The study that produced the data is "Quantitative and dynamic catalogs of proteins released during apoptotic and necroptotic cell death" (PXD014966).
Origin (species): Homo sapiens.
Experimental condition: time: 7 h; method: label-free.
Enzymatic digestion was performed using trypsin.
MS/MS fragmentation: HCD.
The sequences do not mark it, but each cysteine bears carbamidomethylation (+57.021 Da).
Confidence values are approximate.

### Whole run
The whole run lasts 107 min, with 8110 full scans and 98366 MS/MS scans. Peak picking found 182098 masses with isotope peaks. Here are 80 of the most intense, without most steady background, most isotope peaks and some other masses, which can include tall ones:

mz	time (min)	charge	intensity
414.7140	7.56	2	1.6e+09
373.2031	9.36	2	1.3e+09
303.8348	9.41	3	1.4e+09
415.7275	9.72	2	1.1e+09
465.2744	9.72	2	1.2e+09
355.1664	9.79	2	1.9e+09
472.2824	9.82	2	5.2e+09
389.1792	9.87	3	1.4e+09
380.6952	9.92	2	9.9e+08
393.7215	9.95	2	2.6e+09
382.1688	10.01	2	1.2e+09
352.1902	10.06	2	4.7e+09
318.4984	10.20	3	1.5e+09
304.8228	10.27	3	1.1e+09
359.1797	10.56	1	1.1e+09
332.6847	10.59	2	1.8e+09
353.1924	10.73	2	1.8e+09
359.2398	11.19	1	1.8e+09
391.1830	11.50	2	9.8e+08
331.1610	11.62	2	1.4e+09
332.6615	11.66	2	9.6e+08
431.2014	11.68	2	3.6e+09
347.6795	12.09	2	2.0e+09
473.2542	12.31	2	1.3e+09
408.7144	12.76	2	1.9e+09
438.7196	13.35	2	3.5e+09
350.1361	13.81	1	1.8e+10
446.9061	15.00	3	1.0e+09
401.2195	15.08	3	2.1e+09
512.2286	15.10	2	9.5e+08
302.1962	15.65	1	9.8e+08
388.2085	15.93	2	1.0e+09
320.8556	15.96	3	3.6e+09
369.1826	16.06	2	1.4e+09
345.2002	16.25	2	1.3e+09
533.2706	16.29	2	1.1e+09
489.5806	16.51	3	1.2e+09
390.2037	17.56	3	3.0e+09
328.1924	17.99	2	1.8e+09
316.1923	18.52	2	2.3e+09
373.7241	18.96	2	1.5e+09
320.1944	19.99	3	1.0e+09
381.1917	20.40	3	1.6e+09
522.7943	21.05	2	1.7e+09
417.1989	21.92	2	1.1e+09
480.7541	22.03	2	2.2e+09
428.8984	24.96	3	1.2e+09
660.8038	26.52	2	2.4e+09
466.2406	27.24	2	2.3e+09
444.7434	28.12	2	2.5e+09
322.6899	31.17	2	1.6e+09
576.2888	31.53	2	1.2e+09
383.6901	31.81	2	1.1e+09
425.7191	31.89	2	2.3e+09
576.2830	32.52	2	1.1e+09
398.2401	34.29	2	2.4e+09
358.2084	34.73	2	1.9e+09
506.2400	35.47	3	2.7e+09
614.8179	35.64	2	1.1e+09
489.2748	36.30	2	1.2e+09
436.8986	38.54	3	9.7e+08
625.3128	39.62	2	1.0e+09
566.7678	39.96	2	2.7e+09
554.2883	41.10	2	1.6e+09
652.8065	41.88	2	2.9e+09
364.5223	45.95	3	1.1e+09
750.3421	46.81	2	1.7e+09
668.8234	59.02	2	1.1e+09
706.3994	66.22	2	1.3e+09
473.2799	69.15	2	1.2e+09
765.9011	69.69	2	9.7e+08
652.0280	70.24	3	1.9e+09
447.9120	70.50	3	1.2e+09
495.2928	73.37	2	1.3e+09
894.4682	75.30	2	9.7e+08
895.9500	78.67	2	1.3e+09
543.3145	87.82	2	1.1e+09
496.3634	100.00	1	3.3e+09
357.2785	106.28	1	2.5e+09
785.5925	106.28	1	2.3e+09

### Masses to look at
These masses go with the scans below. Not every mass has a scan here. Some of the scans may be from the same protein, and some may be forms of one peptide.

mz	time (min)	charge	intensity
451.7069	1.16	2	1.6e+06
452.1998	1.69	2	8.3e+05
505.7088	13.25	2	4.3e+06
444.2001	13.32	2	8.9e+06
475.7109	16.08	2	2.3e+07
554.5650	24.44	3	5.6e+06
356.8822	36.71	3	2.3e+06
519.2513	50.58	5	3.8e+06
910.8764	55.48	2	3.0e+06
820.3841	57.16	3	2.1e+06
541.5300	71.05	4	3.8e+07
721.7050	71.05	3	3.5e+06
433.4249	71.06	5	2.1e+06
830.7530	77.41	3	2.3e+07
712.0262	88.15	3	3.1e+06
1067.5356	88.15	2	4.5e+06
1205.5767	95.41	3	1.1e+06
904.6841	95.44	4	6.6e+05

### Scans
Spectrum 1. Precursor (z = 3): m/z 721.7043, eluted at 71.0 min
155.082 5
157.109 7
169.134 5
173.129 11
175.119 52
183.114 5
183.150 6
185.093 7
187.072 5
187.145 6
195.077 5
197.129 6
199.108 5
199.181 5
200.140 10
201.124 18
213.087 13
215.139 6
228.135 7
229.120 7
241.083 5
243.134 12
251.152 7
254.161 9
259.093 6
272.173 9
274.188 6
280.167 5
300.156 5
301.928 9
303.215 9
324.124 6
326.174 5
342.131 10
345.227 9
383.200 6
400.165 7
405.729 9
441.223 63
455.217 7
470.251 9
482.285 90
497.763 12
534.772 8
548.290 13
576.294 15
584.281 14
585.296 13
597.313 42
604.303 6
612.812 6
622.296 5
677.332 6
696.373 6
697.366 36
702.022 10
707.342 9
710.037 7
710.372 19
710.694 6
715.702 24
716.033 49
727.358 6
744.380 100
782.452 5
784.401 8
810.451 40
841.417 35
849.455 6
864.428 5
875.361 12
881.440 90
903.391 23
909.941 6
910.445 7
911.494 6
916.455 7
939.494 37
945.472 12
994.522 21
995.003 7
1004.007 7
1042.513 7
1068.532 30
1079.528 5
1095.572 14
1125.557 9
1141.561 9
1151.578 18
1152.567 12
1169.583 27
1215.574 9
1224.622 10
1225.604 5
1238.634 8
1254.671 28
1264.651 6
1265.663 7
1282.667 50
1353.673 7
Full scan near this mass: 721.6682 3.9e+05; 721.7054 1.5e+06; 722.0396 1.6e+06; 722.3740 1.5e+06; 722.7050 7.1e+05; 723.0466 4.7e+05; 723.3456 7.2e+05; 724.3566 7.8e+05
Suggested sequence: RPENSLLEETLHFDHAVR (confidence 0.99)
Peak identities:
| m/z | ion |
|---|---|
| 157.109 | y1-H2O |
| 173.129 | internal SL-CO |
| 175.119 | y1 |
| 183.114 | internal SL-H2O |
| 187.145 | internal TL-CO |
| 197.129 | internal TL-H2O |
| 201.124 | internal SL |
| 215.139 | internal TL |
| 241.083 | internal EE-H2O |
| 243.134 | internal LE |
| 251.152 | internal LH |
| 254.161 | b2 |
| 259.093 | internal EE |
| 274.188 | y2 |
| 345.227 | y3 |
| 383.200 | b3 |
| 400.165 | internal HFD |
| 405.729 | b7++ |
| 441.223 | y7++ |
| 470.251 | b8++ |
| 482.285 | y4 |
| 497.763 | y8++ |
| 534.772 | b9++ |
| 548.290 | y9++ |
| 576.294 | b10-H2O++ |
| 584.281 | b5 |
| 585.296 | b10++ |
| 597.313 | y5 |
| 604.303 | y10-NH3++ |
| 612.812 | y10++ |
| 677.332 | y11++ |
| 697.366 | b6 |
| 710.372 | b12++ |
| 715.702 | p-H2O+++ |
| 716.033 | p-NH3+++ |
| 727.358 | y6-NH3 |
| 744.380 | y6 |
| 782.452 | a7 |
| 810.451 | b7 |
| 841.417 | b14++ |
| 881.440 | y7 |
| 909.941 | b15++ |
| 910.445 | b15++ 13C |
| 911.494 | a8 |
| 939.494 | b8 |
| 945.472 | b16++ |
| 994.522 | y8 |
| 995.003 | b17++ |
| 1004.007 | y17++ |
| 1068.532 | b9 |
| 1095.572 | y9 |
| 1151.578 | b10-H2O |
| 1152.567 | b10-NH3 |
| 1169.583 | b10 |
| 1224.622 | y10 |
| 1254.671 | a11 |
| 1264.651 | b11-H2O |
| 1265.663 | b11-H2O 13C |
| 1282.667 | b11 |
| 1353.673 | y11 |

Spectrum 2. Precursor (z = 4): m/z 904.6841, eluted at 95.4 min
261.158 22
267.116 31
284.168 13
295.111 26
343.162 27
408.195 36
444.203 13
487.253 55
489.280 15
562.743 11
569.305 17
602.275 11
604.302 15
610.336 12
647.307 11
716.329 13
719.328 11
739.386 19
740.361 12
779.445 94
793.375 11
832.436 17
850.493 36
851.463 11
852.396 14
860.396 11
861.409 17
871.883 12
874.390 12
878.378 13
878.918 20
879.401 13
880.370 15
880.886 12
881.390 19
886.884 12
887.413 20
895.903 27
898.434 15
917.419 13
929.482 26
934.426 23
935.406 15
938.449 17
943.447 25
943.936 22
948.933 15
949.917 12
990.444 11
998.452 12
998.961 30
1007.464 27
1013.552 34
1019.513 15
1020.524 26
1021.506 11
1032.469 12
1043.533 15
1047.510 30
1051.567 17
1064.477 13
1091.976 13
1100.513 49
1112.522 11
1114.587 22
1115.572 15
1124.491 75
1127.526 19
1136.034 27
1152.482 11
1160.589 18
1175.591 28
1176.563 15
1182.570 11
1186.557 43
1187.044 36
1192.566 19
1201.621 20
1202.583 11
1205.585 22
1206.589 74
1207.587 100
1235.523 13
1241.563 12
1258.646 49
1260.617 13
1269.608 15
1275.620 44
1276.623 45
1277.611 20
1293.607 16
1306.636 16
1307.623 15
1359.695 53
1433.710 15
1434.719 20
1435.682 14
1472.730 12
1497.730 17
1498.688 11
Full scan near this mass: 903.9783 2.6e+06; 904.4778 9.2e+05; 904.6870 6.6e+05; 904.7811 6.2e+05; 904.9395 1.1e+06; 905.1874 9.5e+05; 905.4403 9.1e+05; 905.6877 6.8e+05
Suggested sequence: YCVRPNSGIIDPGSTVTVSVM(ox)LQPFDYDPNEK isolated at M+1 (confidence 0.85); else other (confidence 0.15)
Peak identities:
| m/z | ion |
|---|---|
| 487.253 | y4 |
| 562.743 | y9++ |
| 602.275 | y5 |
| 880.370 | y7 |
| 934.426 | b8 |
| 1019.513 | a9 |
| 1020.524 | a9 13C |
| 1047.510 | b9 |
| 1124.491 | y9 |
| 1160.589 | b10 |
| 1205.585 | p+++ |
| 1235.523 | y10-NH3 |
| 1275.620 | b11 |
| 1276.623 | b11 13C |

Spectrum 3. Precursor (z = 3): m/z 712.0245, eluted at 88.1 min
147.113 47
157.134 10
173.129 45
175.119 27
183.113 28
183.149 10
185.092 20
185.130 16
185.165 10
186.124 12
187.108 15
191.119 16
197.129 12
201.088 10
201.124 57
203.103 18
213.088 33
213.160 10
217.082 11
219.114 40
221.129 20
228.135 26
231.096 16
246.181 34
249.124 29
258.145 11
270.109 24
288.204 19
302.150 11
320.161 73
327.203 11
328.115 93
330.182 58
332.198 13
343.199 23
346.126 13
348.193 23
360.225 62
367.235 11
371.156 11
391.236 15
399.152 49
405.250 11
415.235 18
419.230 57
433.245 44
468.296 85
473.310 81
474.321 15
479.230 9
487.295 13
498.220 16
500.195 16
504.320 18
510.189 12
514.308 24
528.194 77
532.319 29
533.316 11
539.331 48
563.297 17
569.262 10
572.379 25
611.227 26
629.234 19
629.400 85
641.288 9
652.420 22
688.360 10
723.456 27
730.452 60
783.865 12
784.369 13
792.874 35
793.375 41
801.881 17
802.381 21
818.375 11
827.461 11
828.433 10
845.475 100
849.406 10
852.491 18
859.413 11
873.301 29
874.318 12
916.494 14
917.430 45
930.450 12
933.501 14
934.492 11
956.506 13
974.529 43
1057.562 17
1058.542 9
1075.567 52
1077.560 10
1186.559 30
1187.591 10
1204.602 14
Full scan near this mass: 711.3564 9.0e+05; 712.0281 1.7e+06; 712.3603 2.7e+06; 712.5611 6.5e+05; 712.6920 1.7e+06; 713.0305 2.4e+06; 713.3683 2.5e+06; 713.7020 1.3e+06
Suggested sequence: VTFALPDDAETEDTGVLNVK (confidence 0.99)
Peak identities:
| m/z | ion |
|---|---|
| 147.113 | y1 |
| 157.134 | internal AL-CO |
| 173.129 | a2 |
| 183.113 | b2-H2O |
| 185.092 | internal PD-CO |
| 185.130 | internal AL |
| 185.165 | internal VL-CO |
| 191.119 | internal FA-CO |
| 201.088 | internal AE |
| 201.124 | b2 |
| 213.088 | internal PD |
| 213.160 | internal VL |
| 217.082 | internal DT |
| 219.114 | internal FA |
| 221.129 | internal TF-CO |
| 228.135 | internal LN |
| 246.181 | y2 |
| 249.124 | internal TF |
| 258.145 | internal TGV |
| 302.150 | internal TFA-H2O |
| 320.161 | internal TFA |
| 327.203 | internal VLN |
| 328.115 | internal PDD |
| 330.182 | b3-H2O |
| 332.198 | internal FAL |
| 343.199 | y3-NH3 |
| 346.126 | internal TED |
| 348.193 | b3 |
| 360.225 | y3 |
| 391.236 | a4 |
| 399.152 | internal PDDA |
| 419.230 | b4 |
| 433.245 | internal TFAL |
| 473.310 | y4 |
| 504.320 | a5 |
| 514.308 | b5-H2O |
| 528.194 | internal PDDAE |
| 532.319 | b5 |
| 572.379 | y5 |
| 629.400 | y6 |
| 730.452 | y7 |
| 792.874 | y15-H2O++ |
| 793.375 | y15-NH3++ |
| 801.881 | y15++ |
| 802.381 | y15++ 13C |
| 827.461 | y8-H2O |
| 845.475 | y8 |
| 956.506 | y9-H2O |
| 1057.562 | y10-H2O |
| 1058.542 | y10-NH3 |
| 1075.567 | y10 |
| 1187.591 | y11-NH3 |
| 1204.602 | y11 |

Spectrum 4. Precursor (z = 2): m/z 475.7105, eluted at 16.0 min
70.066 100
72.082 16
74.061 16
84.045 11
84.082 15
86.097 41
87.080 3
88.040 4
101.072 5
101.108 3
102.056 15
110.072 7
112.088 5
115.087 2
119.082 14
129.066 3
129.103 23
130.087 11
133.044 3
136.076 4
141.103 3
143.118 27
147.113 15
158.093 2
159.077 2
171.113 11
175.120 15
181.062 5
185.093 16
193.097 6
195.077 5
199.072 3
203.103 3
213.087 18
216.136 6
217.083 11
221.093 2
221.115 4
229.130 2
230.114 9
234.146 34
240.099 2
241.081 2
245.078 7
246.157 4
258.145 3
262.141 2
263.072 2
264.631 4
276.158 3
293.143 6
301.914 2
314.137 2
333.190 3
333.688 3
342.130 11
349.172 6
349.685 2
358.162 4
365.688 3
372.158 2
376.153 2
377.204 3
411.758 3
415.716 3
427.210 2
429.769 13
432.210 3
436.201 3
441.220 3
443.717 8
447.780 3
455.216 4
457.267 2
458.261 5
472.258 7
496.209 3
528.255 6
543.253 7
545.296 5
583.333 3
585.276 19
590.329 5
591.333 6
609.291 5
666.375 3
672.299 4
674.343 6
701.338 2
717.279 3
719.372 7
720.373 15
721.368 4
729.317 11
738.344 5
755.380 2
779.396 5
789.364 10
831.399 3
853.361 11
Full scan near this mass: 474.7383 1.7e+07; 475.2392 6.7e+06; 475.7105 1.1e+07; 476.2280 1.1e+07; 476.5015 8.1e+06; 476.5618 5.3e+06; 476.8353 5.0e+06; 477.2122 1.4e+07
Suggested sequence: PDELM(ox)DSK (confidence 0.99)
Peak identities:
| m/z | ion |
|---|---|
| 70.066 | P immonium |
| 84.045 | E-H2O immonium |
| 84.082 | K-NH3 immonium |
| 86.097 | L/I immonium |
| 88.040 | D immonium |
| 101.108 | K immonium |
| 102.056 | E immonium |
| 129.103 | y1-H2O |
| 130.087 | y1-NH3 |
| 147.113 | y1 |
| 185.093 | a2 |
| 195.077 | b2-H2O |
| 213.087 | b2 |
| 216.136 | y2-H2O |
| 234.146 | y2 |
| 314.137 | a3 |
| 342.130 | b3 |
| 349.172 | y3 |
| 358.162 | internal DEL |
| 376.153 | internal LM(ox)D |
| 432.210 | y4-CH4SO |
| 455.216 | b4 |
| 496.209 | y4 |
| 545.296 | y5-CH4SO |
| 609.291 | y5 |
| 717.279 | b6 |
| 738.344 | y6 |
| 789.364 | y7-CH4SO |
| 853.361 | y7 |

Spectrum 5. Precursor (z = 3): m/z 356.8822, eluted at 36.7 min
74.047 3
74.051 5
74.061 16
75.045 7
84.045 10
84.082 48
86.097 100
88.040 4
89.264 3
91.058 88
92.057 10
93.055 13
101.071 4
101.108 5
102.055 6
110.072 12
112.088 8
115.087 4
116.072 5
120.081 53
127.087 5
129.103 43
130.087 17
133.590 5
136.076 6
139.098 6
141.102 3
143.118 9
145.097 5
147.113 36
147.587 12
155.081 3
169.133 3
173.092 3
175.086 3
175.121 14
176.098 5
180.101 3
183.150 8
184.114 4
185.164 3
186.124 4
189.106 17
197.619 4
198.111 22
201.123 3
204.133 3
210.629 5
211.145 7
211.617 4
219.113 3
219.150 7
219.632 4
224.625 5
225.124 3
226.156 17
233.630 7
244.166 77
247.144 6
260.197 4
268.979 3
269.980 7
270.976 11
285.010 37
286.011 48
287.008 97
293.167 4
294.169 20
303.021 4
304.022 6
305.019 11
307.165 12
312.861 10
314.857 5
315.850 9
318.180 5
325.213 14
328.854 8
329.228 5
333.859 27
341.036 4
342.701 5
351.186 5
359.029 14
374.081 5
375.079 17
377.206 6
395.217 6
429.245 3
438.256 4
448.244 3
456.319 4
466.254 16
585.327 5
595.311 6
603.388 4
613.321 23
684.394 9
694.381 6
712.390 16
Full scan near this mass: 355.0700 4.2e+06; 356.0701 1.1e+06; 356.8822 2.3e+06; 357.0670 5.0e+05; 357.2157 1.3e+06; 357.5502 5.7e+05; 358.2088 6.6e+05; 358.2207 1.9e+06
Suggested sequence: RHTAFVIPK (confidence 0.99)
Peak identities:
| m/z | ion |
|---|---|
| 74.061 | y1++ |
| 84.082 | K-NH3 immonium |
| 86.097 | L/I immonium |
| 101.108 | K immonium |
| 110.072 | H immonium |
| 112.088 | R-NH3 immonium |
| 120.081 | F immonium |
| 129.103 | y1-H2O |
| 130.087 | y1-NH3 |
| 147.113 | y1 |
| 147.587 | b2++ |
| 189.106 | b3-H2O++ |
| 198.111 | b3++ |
| 224.625 | b4-H2O++ |
| 225.124 | b4-H2O++ 13C |
| 226.156 | y2-H2O |
| 233.630 | b4++ |
| 244.166 | y2 |
| 294.169 | b2 |
| 307.165 | b5++ |
| 318.180 | internal AFV |
| 377.206 | b3-H2O |
| 395.217 | b3 |
| 438.256 | a4 |
| 448.244 | b4-H2O |
| 456.319 | y4 |
| 466.254 | b4 |
| 585.327 | a5 |
| 595.311 | b5-H2O |
| 603.388 | y5 |
| 613.321 | b5 |
| 684.394 | a6 |
| 694.381 | b6-H2O |
| 712.390 | b6 |

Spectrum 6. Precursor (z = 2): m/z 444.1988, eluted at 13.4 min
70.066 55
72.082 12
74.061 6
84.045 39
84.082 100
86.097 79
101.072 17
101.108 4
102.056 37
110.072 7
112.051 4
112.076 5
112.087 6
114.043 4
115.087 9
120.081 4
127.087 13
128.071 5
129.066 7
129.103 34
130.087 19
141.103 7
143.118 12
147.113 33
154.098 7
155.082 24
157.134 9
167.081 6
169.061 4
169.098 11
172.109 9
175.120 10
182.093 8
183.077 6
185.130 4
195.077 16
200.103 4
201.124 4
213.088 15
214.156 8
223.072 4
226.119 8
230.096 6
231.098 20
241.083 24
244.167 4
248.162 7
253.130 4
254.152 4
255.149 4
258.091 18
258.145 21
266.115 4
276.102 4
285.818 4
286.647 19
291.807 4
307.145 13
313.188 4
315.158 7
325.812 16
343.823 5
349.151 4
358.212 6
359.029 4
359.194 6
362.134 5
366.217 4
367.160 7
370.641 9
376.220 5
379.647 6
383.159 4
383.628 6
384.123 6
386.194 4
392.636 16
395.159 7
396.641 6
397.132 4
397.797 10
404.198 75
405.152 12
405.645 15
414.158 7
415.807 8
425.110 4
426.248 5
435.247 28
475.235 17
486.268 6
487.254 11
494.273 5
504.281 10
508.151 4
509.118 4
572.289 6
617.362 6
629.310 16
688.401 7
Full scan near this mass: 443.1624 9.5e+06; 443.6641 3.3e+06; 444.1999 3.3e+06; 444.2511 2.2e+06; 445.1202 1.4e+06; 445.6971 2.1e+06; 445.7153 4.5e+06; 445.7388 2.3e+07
Suggested sequence: EEGPAPCK (confidence 0.99)
Peak identities:
| m/z | ion |
|---|---|
| 70.066 | P immonium |
| 84.045 | E-H2O immonium |
| 84.082 | K-NH3 immonium |
| 101.108 | K immonium |
| 102.056 | a1 |
| 129.103 | y1-H2O |
| 130.087 | y1-NH3 |
| 147.113 | y1 |
| 226.119 | internal GPA |
| 231.098 | a2 |
| 241.083 | b2-H2O |
| 286.647 | y5++ |
| 307.145 | y2 |
| 315.158 | y6++ |
| 395.159 | b4-H2O |
| 404.198 | y3 |
| 475.235 | y4 |
| 572.289 | y5 |
| 629.310 | y6 |
Probably co-isolated: QAALQQTK/2 at m/z 444.25, with b2 200.103, y2 248.162, y3 376.220, y4 504.281, y5 617.362, y6 688.401

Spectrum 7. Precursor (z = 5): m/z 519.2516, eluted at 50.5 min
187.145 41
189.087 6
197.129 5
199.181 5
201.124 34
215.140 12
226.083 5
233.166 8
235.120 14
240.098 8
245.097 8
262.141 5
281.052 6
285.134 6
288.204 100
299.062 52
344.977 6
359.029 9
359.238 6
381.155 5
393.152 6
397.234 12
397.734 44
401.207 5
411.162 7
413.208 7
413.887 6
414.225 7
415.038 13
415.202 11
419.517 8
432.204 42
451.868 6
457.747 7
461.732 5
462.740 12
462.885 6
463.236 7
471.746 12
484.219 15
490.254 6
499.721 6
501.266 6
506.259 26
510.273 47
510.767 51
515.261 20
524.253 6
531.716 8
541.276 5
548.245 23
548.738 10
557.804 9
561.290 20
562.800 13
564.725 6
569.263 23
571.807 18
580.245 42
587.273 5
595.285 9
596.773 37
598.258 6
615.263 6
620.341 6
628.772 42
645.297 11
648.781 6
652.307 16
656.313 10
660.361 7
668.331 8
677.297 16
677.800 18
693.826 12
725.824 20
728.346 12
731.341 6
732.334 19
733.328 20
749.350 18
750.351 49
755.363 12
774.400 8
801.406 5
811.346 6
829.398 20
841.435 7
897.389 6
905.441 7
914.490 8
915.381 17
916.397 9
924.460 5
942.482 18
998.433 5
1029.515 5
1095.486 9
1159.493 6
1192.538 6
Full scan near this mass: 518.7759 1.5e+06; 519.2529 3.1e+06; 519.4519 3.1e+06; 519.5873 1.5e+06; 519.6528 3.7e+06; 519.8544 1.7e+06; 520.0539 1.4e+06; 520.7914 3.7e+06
Suggested sequence: TVTIENHPHLPPPPM(ox)CSVHPCR (confidence 0.99)
Peak identities:
| m/z | ion |
|---|---|
| 201.124 | b2 |
| 285.134 | y4++ |
| 381.155 | internal ENH |
| 413.887 | b11+++ |
| 414.225 | b11+++ 13C |
| 419.517 | y10+++ |
| 432.204 | y3 |
| 451.868 | y11+++ |
| 484.219 | y12+++ |
| 499.721 | y8-CH4SO++ |
| 506.259 | b9-H2O++ |
| 515.261 | b9++ |
| 531.716 | y8++ |
| 548.245 | y9-CH4SO++ |
| 562.800 | b10-H2O++ |
| 569.263 | y4 |
| 571.807 | b10++ |
| 580.245 | y9++ |
| 596.773 | y10-CH4SO++ |
| 628.772 | y10++ |
| 645.297 | y11-CH4SO++ |
| 668.331 | y5 |
| 677.297 | y11++ |
| 677.800 | y11++ 13C |
| 693.826 | y12-CH4SO++ |
| 725.824 | y12++ |
| 755.363 | y6 |
| 897.389 | y7-H2O |
| 998.433 | y8-CH4SO |
| 1029.515 | b9 |
| 1095.486 | y9-CH4SO |
| 1159.493 | y9 |
| 1192.538 | y10-CH4SO |

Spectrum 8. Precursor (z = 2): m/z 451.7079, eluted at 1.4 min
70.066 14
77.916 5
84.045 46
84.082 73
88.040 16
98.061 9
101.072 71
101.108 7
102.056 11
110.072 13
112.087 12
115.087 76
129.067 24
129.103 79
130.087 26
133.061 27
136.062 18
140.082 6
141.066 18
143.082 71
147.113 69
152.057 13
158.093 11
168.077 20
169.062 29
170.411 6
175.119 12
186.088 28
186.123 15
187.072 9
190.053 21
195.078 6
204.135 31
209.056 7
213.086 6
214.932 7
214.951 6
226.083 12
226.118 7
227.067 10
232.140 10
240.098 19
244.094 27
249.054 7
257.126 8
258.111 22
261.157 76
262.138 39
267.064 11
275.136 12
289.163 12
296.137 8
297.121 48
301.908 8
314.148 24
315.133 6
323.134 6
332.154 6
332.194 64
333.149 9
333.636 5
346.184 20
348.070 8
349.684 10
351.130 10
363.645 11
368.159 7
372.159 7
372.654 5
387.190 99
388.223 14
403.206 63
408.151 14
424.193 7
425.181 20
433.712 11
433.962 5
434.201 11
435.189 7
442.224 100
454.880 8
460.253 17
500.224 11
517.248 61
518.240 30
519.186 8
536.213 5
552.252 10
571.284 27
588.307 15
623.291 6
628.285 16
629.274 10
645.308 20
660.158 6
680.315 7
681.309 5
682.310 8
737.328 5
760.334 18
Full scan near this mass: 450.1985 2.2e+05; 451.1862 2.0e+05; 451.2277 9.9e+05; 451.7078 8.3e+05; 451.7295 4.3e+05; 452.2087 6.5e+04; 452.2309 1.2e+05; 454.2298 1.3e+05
Suggested sequence: AADQNGGGGR (confidence 0.99)
Peak identities:
| m/z | ion |
|---|---|
| 84.045 | Q-NH3 immonium |
| 88.040 | D immonium |
| 101.072 | Q immonium |
| 112.087 | R-NH3 immonium |
| 115.087 | a2 |
| 143.082 | b2 |
| 158.093 | y1-NH3 |
| 175.119 | y1 |
| 232.140 | y2 |
| 240.098 | b3-H2O |
| 258.111 | b3 |
| 289.163 | y3 |
| 315.133 | internal ADQ |
| 346.184 | y4 |
| 368.159 | b4-H2O |
| 372.159 | y8-NH3++ |
| 403.206 | y5 |
| 500.224 | y6-NH3 |
| 517.248 | y6 |
| 628.285 | y7-NH3 |
| 645.308 | y7 |
| 760.334 | y8 |

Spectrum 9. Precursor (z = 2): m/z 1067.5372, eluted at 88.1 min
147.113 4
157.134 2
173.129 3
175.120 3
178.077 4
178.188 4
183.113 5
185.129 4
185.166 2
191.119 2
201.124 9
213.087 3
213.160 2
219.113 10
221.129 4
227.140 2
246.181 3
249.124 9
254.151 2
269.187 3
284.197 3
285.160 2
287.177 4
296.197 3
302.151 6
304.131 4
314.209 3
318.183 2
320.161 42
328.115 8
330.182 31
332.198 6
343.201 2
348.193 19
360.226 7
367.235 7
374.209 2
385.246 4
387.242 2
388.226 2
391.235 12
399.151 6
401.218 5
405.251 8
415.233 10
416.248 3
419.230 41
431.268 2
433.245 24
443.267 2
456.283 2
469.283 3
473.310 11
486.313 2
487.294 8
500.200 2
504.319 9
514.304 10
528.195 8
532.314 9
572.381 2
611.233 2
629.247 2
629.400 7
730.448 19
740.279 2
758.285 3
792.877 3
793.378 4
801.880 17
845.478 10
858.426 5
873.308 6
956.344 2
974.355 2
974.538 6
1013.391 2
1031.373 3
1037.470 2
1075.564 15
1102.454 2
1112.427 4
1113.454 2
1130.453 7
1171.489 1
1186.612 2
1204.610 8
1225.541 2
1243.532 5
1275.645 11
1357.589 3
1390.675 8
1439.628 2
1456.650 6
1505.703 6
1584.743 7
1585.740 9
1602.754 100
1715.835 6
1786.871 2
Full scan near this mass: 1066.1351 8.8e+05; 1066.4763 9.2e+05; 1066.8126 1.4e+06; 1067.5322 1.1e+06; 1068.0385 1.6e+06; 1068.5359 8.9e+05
The same neutral mass as scan 3, in a different charge state and at about the same time. The peaks in common include that scan's y4, y5, y6, y7, y8, y10, y11 and y15++.
Suggested sequence: VTFALPDDAETEDTGVLNVK (confidence 0.90)
Peak identities:
| m/z | ion |
|---|---|
| 147.113 | y1 |
| 157.134 | internal AL-CO |
| 173.129 | a2 |
| 183.113 | b2-H2O |
| 185.129 | internal AL |
| 185.166 | internal VL-CO |
| 191.119 | internal FA-CO |
| 201.124 | b2 |
| 213.087 | internal PD |
| 213.160 | internal VL |
| 219.113 | internal FA |
| 221.129 | internal TF-CO |
| 246.181 | y2 |
| 249.124 | internal TF |
| 302.151 | internal TFA-H2O |
| 320.161 | internal TFA |
| 328.115 | internal PDD |
| 330.182 | b3-H2O |
| 332.198 | internal FAL |
| 343.201 | y3-NH3 |
| 348.193 | b3 |
| 360.226 | y3 |
| 391.235 | a4 |
| 399.151 | internal PDDA |
| 401.218 | b4-H2O |
| 419.230 | b4 |
| 433.245 | internal TFAL |
| 456.283 | y4-NH3 |
| 473.310 | y4 |
| 504.319 | a5 |
| 514.304 | b5-H2O |
| 528.195 | internal PDDAE |
| 532.314 | b5 |
| 572.381 | y5 |
| 629.247 | internal PDDAET |
| 629.400 | y6 |
| 730.448 | y7 |
| 792.877 | y15-H2O++ |
| 793.378 | y15-H2O++ 13C |
| 801.880 | y15++ |
| 845.478 | y8 |
| 858.426 | y16++ |
| 1075.564 | y10 |
| 1204.610 | y11 |
| 1275.645 | y12 |
| 1390.675 | y13 |
| 1505.703 | y14 |
| 1584.743 | y15-H2O |
| 1585.740 | y15-NH3 |
| 1602.754 | y15 |
| 1715.835 | y16 |
| 1786.871 | y17 |

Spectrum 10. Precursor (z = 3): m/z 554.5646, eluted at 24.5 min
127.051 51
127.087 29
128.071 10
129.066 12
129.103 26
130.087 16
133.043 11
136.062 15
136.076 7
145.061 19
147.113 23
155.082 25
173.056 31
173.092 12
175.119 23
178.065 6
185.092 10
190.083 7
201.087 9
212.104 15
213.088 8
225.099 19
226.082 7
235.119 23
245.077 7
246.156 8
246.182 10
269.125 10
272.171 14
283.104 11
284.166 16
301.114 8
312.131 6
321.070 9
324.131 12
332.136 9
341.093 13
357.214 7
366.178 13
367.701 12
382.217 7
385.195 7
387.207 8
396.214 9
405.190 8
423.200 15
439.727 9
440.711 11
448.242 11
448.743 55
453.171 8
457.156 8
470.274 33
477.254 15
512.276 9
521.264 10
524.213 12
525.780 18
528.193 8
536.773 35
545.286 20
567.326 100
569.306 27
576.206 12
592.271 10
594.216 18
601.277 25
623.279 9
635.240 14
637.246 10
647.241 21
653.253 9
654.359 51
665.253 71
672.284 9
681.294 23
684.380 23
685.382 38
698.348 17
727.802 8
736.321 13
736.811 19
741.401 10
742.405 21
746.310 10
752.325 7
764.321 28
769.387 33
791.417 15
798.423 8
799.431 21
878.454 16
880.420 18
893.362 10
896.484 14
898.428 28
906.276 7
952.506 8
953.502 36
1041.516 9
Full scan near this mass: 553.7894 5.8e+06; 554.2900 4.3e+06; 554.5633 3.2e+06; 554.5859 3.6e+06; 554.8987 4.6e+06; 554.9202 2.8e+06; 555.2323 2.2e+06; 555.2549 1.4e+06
Suggested sequence: GDQCCYSHSPPTPR (confidence 0.99)
Peak identities:
| m/z | ion |
|---|---|
| 133.043 | C(cam) immonium |
| 136.076 | Y immonium |
| 145.061 | a2 |
| 173.056 | b2 |
| 175.119 | y1 |
| 272.171 | y2 |
| 283.104 | b3-H2O |
| 284.166 | y5++ |
| 301.114 | b3 |
| 312.131 | internal SHS |
| 387.207 | y7-H2O++ |
| 396.214 | y7++ |
| 439.727 | y8++ |
| 470.274 | y4 |
| 521.264 | y9++ |
| 567.326 | y5 |
| 592.271 | y10-H2O++ |
| 601.277 | y10++ |
| 654.359 | y6 |
| 672.284 | y11-H2O++ |
| 681.294 | y11++ |
| 736.321 | y12-H2O++ |
| 736.811 | y12-NH3++ |
| 791.417 | y7 |
| 878.454 | y8 |
| 1041.516 | y9 |
Probably co-isolated: HPDEDAVEAEGHEVK/3 at m/z 554.58, with y1 147.113, b2 235.119, y2 246.182, y5 569.306, b5 594.216, b6 665.253, y6 698.348, b7 764.321, y7 769.387, b8 893.362, y8 898.428

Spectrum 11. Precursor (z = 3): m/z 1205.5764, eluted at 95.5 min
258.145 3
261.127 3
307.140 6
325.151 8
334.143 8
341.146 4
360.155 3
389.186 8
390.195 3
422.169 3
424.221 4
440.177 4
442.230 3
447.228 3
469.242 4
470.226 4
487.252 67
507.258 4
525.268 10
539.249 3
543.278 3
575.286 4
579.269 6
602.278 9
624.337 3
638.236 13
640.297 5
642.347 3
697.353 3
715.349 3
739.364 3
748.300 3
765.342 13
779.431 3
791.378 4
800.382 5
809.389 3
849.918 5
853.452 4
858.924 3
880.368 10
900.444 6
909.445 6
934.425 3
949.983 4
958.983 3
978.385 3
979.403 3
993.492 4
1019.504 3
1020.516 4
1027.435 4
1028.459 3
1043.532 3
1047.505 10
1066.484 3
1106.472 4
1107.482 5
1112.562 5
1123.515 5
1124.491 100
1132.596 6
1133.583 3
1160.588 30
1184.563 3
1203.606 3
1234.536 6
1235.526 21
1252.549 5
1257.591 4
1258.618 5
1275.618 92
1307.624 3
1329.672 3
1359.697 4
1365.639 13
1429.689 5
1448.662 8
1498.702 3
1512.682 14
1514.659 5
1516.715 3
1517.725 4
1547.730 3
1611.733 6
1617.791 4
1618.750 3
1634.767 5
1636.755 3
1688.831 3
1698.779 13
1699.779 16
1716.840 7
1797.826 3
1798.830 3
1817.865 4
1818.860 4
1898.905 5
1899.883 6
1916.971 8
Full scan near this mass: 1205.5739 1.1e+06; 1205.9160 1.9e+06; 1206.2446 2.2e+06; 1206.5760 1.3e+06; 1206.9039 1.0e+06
Suggested sequence: YCVRPNSGIIDPGSTVTVSVM(ox)LQPFDYDPNEK (confidence 0.99)
Peak identities:
| m/z | ion |
|---|---|
| 258.145 | y2-H2O |
| 261.127 | internal M(ox)L |
| 334.143 | internal SVM(ox) |
| 341.146 | internal PNE |
| 360.155 | internal PFD |
| 389.186 | internal M(ox)LQ |
| 390.195 | y3 |
| 442.230 | internal PGSTV |
| 447.228 | internal SVM(ox)L |
| 469.242 | y4-H2O |
| 470.226 | y4-NH3 |
| 487.252 | y4 |
| 543.278 | internal PGSTVT |
| 579.269 | b4 |
| 602.278 | y5 |
| 715.349 | b13++ |
| 765.342 | y6 |
| 800.382 | b15-H2O++ |
| 809.389 | b15++ |
| 849.918 | b16-H2O++ |
| 858.924 | b16++ |
| 880.368 | y7 |
| 900.444 | b17-H2O++ |
| 909.445 | b17++ |
| 934.425 | b8 |
| 949.983 | b18-H2O++ |
| 958.983 | b18++ |
| 993.492 | b19-H2O++ |
| 1019.504 | a9 |
| 1020.516 | a9 13C |
| 1027.435 | y8 |
| 1043.532 | b20-NH3++ |
| 1047.505 | b9 |
| 1106.472 | y9-H2O |
| 1107.482 | y9-H2O 13C |
| 1124.491 | y9 |
| 1132.596 | a10 |
| 1160.588 | b10 |
| 1234.536 | y10-H2O |
| 1235.526 | y10-NH3 |
| 1252.549 | y10 |
| 1257.591 | b11-H2O |
| 1275.618 | b11 |
| 1365.639 | y11 |
| 1429.689 | b13 |
| 1448.662 | y12-CH4SO |
| 1498.702 | b14-H2O |
| 1512.682 | y12 |
| 1516.715 | b14 |
| 1517.725 | b14 13C |
| 1547.730 | y13-CH4SO |
| 1611.733 | y13 |
| 1634.767 | y14-CH4SO |
| 1698.779 | y14 |
| 1699.779 | y14 13C |
| 1716.840 | b16 |
| 1797.826 | y15 |
| 1798.830 | y15 13C |
| 1817.865 | b17 |
| 1818.860 | b17 13C |
| 1898.905 | y16 |
| 1916.971 | b18 |

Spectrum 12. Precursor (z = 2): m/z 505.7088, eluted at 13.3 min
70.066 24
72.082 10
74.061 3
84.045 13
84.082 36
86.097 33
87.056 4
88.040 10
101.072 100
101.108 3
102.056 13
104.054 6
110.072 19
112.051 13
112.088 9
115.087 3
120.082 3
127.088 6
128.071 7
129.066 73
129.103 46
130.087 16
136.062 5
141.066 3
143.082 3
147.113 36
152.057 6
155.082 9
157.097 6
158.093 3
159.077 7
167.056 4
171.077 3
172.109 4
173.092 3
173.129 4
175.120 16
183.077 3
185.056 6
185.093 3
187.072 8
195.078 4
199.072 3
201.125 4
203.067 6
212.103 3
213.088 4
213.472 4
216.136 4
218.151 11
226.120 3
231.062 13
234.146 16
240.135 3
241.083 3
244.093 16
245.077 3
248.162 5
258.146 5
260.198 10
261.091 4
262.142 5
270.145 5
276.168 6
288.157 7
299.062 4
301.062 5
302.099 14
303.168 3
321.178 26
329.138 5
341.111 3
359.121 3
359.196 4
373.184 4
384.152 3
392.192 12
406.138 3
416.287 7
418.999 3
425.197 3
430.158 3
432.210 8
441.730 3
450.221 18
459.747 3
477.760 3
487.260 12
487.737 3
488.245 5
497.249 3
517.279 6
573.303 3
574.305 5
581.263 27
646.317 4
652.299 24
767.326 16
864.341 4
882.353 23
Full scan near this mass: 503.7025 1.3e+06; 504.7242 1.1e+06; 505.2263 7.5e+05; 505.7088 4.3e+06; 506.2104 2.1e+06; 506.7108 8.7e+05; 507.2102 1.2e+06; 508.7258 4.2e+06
Suggested sequence: GADDAMESSK (confidence 0.99)
Peak identities:
| m/z | ion |
|---|---|
| 84.045 | E-H2O immonium |
| 84.082 | K-NH3 immonium |
| 88.040 | D immonium |
| 101.072 | a2 |
| 101.108 | K immonium |
| 102.056 | E immonium |
| 104.054 | M immonium |
| 129.066 | b2 |
| 129.103 | y1-H2O |
| 130.087 | y1-NH3 |
| 147.113 | y1 |
| 159.077 | internal AD-CO |
| 187.072 | internal AD |
| 203.067 | internal DD-CO |
| 216.136 | y2-H2O |
| 231.062 | internal DD |
| 234.146 | y2 |
| 244.093 | b3 |
| 261.091 | internal ME |
| 302.099 | internal ADD |
| 303.168 | y3-H2O |
| 321.178 | y3 |
| 341.111 | b4-H2O |
| 359.121 | b4 |
| 430.158 | b5 |
| 432.210 | y4-H2O |
| 450.221 | y4 |
| 581.263 | y5 |
| 652.299 | y6 |
| 767.326 | y7 |
| 864.341 | y8-H2O |
| 882.353 | y8 |

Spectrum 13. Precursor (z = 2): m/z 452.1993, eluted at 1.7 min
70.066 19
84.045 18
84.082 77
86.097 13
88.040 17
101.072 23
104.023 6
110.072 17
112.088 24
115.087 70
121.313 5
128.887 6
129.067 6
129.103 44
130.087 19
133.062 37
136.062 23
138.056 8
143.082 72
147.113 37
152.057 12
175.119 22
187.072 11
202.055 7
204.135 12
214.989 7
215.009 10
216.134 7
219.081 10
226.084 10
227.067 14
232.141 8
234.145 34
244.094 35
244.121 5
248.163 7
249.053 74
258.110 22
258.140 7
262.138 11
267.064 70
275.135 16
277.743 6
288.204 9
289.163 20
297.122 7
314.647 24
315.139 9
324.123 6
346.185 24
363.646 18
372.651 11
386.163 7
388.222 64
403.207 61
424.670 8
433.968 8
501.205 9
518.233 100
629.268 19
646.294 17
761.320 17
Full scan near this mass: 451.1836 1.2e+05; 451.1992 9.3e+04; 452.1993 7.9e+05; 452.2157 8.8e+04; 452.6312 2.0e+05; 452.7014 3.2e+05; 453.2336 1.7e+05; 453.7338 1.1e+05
Relative to scan 8, the neutral mass is about 0.98 Da heavier. The peaks in common include that scan's b2, b3, y1, y2, y3, y4 and y5. Moved by the same mass: that scan's y6 to 518.233, y7 to 646.294, y8 to 761.320.
Suggested sequence: AADQN(deam)GGGGR (confidence 0.99)
Peak identities:
| m/z | ion |
|---|---|
| 84.045 | Q-NH3 immonium |
| 88.040 | D immonium |
| 101.072 | Q immonium |
| 112.088 | R-NH3 immonium |
| 115.087 | a2 |
| 143.082 | b2 |
| 175.119 | y1 |
| 232.141 | y2 |
| 258.110 | b3 |
| 289.163 | y3 |
| 315.139 | y7-NH3++ |
| 346.185 | y4 |
| 372.651 | y8-NH3++ |
| 403.207 | y5 |
| 501.205 | y6-NH3 |
| 518.233 | y6 |
| 629.268 | y7-NH3 |
| 646.294 | y7 |
| 761.320 | y8 |

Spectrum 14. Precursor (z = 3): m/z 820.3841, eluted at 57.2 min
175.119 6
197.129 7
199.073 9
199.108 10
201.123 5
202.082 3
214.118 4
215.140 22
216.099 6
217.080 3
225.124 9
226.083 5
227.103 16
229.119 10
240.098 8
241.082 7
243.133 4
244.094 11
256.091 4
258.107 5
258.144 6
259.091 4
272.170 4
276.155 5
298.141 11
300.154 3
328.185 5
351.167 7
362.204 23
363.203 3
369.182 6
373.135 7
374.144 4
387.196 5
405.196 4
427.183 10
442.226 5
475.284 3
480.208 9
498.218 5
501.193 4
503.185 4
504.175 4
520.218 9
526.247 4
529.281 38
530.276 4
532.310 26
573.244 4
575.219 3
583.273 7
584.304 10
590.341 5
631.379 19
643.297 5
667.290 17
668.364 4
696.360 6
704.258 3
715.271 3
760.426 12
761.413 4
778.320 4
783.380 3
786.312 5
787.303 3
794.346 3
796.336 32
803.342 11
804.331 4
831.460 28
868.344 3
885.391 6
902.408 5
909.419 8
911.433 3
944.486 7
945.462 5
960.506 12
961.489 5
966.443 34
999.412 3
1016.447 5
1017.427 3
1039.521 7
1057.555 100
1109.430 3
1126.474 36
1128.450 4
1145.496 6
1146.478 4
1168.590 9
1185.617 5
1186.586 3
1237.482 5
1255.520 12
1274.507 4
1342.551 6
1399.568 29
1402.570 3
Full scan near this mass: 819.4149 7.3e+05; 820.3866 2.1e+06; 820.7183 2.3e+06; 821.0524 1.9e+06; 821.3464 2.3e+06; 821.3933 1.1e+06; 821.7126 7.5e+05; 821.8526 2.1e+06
Suggested sequence: LDVNSNCVNEEQPEAEVGISQK (confidence 0.99)
Peak identities:
| m/z | ion |
|---|---|
| 199.108 | internal PE-CO |
| 201.123 | a2 |
| 202.082 | internal NS |
| 214.118 | internal VN |
| 216.099 | internal SQ |
| 226.083 | internal NE-H2O |
| 227.103 | internal PE |
| 229.119 | b2 |
| 240.098 | internal EQ-H2O |
| 241.082 | internal EE-H2O |
| 244.094 | internal NE |
| 258.107 | internal EQ |
| 258.144 | y2-NH3 |
| 259.091 | internal EE |
| 298.141 | internal PEA |
| 328.185 | b3 |
| 362.204 | y3 |
| 373.135 | internal NEE |
| 427.183 | internal PEAE |
| 442.226 | b4 |
| 475.284 | y4 |
| 501.193 | internal NEEQ |
| 529.281 | y10++ |
| 532.310 | y5 |
| 583.273 | internal PEAEVG |
| 584.304 | y11-H2O++ |
| 631.379 | y6 |
| 643.297 | b6 |
| 760.426 | y7 |
| 786.312 | b7-NH3 |
| 803.342 | b7 |
| 831.460 | y8 |
| 885.391 | b8-NH3 |
| 902.408 | b8 |
| 960.506 | y9 |
| 999.412 | b9-NH3 |
| 1016.447 | b9 |
| 1057.555 | y10 |
| 1128.450 | b10-NH3 |
| 1145.496 | b10 |
| 1168.590 | y11-NH3 |
| 1185.617 | y11 |
| 1402.570 | b12 |
Probably co-isolated: ELGSECGIEFDEEK/2 at m/z 821.35, with b2 243.133, y2 276.155, b3 300.154, y3 405.196, y5 667.290, y6 796.336, y7 909.419, y8 966.443, y9 1126.474, y10 1255.520, y11 1342.551, y12 1399.568

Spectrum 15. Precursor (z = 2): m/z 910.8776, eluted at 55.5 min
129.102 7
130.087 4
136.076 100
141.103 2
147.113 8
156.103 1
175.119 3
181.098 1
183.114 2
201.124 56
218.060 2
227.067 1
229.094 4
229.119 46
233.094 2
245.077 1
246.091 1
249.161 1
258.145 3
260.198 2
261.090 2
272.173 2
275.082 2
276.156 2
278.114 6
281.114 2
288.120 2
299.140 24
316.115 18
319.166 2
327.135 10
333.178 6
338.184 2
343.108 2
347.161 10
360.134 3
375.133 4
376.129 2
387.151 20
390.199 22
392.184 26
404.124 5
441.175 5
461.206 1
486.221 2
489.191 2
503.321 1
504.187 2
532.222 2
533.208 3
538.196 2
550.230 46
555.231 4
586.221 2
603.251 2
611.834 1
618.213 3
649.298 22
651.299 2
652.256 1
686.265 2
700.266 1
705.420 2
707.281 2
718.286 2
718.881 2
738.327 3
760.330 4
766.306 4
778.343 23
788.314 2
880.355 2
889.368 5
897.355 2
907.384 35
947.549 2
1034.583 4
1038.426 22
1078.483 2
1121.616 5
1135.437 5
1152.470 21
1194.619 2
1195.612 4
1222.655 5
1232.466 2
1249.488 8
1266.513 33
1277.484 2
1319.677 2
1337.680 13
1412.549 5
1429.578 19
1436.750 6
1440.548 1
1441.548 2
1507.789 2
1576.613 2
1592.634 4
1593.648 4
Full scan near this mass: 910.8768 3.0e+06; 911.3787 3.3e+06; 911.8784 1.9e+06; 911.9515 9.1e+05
Suggested sequence: DIYYNNMEEVCGGEK (confidence 0.99)
Peak identities:
| m/z | ion |
|---|---|
| 129.102 | y1-H2O |
| 130.087 | y1-NH3 |
| 136.076 | Y immonium |
| 147.113 | y1 |
| 201.124 | a2 |
| 218.060 | internal CG |
| 229.094 | internal NN |
| 229.119 | b2 |
| 233.094 | internal ME-CO |
| 246.091 | internal NM |
| 258.145 | y2-H2O |
| 261.090 | internal ME |
| 275.082 | internal CGG |
| 276.156 | y2 |
| 278.114 | internal YN |
| 299.140 | internal YY-CO |
| 327.135 | internal YY |
| 333.178 | y3 |
| 360.134 | internal NNM |
| 375.133 | internal NME |
| 390.199 | y4 |
| 392.184 | b3 |
| 404.124 | internal CGGE |
| 441.175 | internal YYN |
| 532.222 | y5-H2O |
| 533.208 | y5-NH3 |
| 550.230 | y5 |
| 649.298 | y6 |
| 652.256 | b5-NH3 |
| 760.330 | y7-H2O |
| 766.306 | b6-NH3 |
| 778.343 | y7 |
| 788.314 | y13-NH3++ |
| 889.368 | y8-H2O |
| 897.355 | b7-NH3 |
| 907.384 | y8 |
| 1038.426 | y9 |
| 1135.437 | y10-NH3 |
| 1152.470 | y10 |
| 1249.488 | y11-NH3 |
| 1266.513 | y11 |
| 1412.549 | y12-NH3 |
| 1429.578 | y12 |
| 1592.634 | y13 |
| 1593.648 | y13 13C |

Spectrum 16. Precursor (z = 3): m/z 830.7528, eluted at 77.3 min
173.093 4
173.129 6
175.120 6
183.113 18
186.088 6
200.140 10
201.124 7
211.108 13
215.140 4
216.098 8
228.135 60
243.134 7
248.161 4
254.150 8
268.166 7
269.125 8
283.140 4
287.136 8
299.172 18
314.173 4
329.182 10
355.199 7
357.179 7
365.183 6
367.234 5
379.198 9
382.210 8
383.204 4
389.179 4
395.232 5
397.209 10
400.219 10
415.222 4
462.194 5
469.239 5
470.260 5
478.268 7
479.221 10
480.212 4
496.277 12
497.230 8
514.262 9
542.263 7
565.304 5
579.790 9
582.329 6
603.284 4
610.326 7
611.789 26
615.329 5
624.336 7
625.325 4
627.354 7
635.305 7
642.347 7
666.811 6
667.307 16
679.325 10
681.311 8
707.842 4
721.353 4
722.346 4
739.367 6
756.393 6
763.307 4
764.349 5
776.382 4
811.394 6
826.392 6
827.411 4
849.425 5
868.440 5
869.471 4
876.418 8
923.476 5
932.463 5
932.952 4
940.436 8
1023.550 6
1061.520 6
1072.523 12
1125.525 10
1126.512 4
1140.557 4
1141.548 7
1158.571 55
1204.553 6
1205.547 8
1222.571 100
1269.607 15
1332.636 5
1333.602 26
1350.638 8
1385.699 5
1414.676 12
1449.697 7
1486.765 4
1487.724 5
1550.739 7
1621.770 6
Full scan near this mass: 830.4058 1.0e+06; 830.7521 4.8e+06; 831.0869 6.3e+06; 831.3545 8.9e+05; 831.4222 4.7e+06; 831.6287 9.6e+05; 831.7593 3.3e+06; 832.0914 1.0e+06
Suggested sequence: LNATNIELATVQPGQNFHM(ox)FTK (confidence 0.99)
Peak identities:
| m/z | ion |
|---|---|
| 173.093 | internal AT |
| 173.129 | internal TV-CO |
| 183.113 | internal TV-H2O |
| 186.088 | internal NA |
| 200.140 | a2 |
| 201.124 | internal TV |
| 211.108 | b2-NH3 |
| 215.140 | internal IE-CO |
| 216.098 | internal TN |
| 228.135 | b2 |
| 243.134 | internal IE |
| 248.161 | y2 |
| 269.125 | internal NAT-H2O |
| 283.140 | internal QPG |
| 287.136 | internal NAT |
| 299.172 | b3 |
| 314.173 | internal ELA |
| 329.182 | internal TNI |
| 357.179 | internal NIE |
| 382.210 | b4-H2O |
| 395.232 | y3 |
| 400.219 | b4 |
| 415.222 | internal ELAT |
| 470.260 | internal NIEL |
| 478.268 | y4-CH4SO |
| 497.230 | b5-NH3 |
| 514.262 | b5 |
| 542.263 | y4 |
| 579.790 | y10-CH4SO++ |
| 603.284 | y10-NH3++ |
| 610.326 | b6-NH3 |
| 611.789 | y10++ |
| 615.329 | y5-CH4SO |
| 627.354 | b6 |
| 666.811 | y11-H2O++ |
| 667.307 | y11-NH3++ |
| 679.325 | y5 |
| 681.311 | internal PGQNFH |
| 739.367 | b7-NH3 |
| 756.393 | b7 |
| 811.394 | y14++ |
| 826.392 | y6 |
| 869.471 | b8 |
| 923.476 | b9-NH3 |
| 932.463 | y16++ |
| 940.436 | y7 |
| 1023.550 | b10-H2O |
| 1061.520 | y9-CH4SO |
| 1125.525 | y9 |
| 1158.571 | y10-CH4SO |
| 1204.553 | y10-H2O |
| 1205.547 | y10-NH3 |
| 1222.571 | y10 |
| 1333.602 | y11-NH3 |
| 1350.638 | y11 |
| 1385.699 | y12-CH4SO |
| 1449.697 | y12 |
| 1550.739 | y13 |
| 1621.770 | y14 |
Probably co-isolated: VM(ox)TIPYQPMPASSPVICAGGQDR/3 at m/z 831.06, with y1 175.120, b7 849.425, y10 1072.523, b12 1332.636, y14 1414.676

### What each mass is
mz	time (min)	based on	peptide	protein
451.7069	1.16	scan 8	AADQNGGGGR	DERL1
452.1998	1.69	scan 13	AADQN(deam)GGGGR	DERL1
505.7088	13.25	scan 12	GADDAMESSK	ATL3
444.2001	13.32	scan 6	EEGPAPCK	RIOX2
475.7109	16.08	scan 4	PDELM(ox)DSK	VAPA
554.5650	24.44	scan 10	GDQCCYSHSPPTPR	TRMT1
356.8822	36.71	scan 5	RHTAFVIPK	MRPS9
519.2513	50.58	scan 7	TVTIENHPHLPPPPM(ox)CSVHPCR	ATG3
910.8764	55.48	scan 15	DIYYNNMEEVCGGEK	ATL3
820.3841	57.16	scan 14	LDVNSNCVNEEQPEAEVGISQK	ANKMY2
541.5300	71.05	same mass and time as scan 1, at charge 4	RPENSLLEETLHFDHAVR	MPHOSPH10
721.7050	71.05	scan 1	RPENSLLEETLHFDHAVR	MPHOSPH10
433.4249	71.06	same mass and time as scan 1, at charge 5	RPENSLLEETLHFDHAVR	MPHOSPH10
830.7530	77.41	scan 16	LNATNIELATVQPGQNFHM(ox)FTK	PSMA5
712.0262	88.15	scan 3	VTFALPDDAETEDTGVLNVK	MPHOSPH10
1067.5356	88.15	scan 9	VTFALPDDAETEDTGVLNVK	MPHOSPH10
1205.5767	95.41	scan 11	YCVRPNSGIIDPGSTVTVSVM(ox)LQPFDYDPNEK	VAPA
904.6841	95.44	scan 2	YCVRPNSGIIDPGSTVTVSVM(ox)LQPFDYDPNEK isolated at M+1	VAPA

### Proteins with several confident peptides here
- Scans 1, 3 and 9: 2 peptides of U3 small nucleolar ribonucleoprotein protein MPP10 (MPHOSPH10, O00566). These scans cover residues 331-350 and 395-412 of its 681 residues.
- Scans 2, 4 and 11: 2 peptides of Vesicle-associated membrane protein-associated protein A (VAPA, Q9P0L0). These scans cover residues 59-90 and 118-125 of its 249 residues.
- Scans 12 and 15: 2 peptides of Atlastin-3 (ATL3, Q6DD88). These scans cover residues 14-23 and 361-375 of its 541 residues.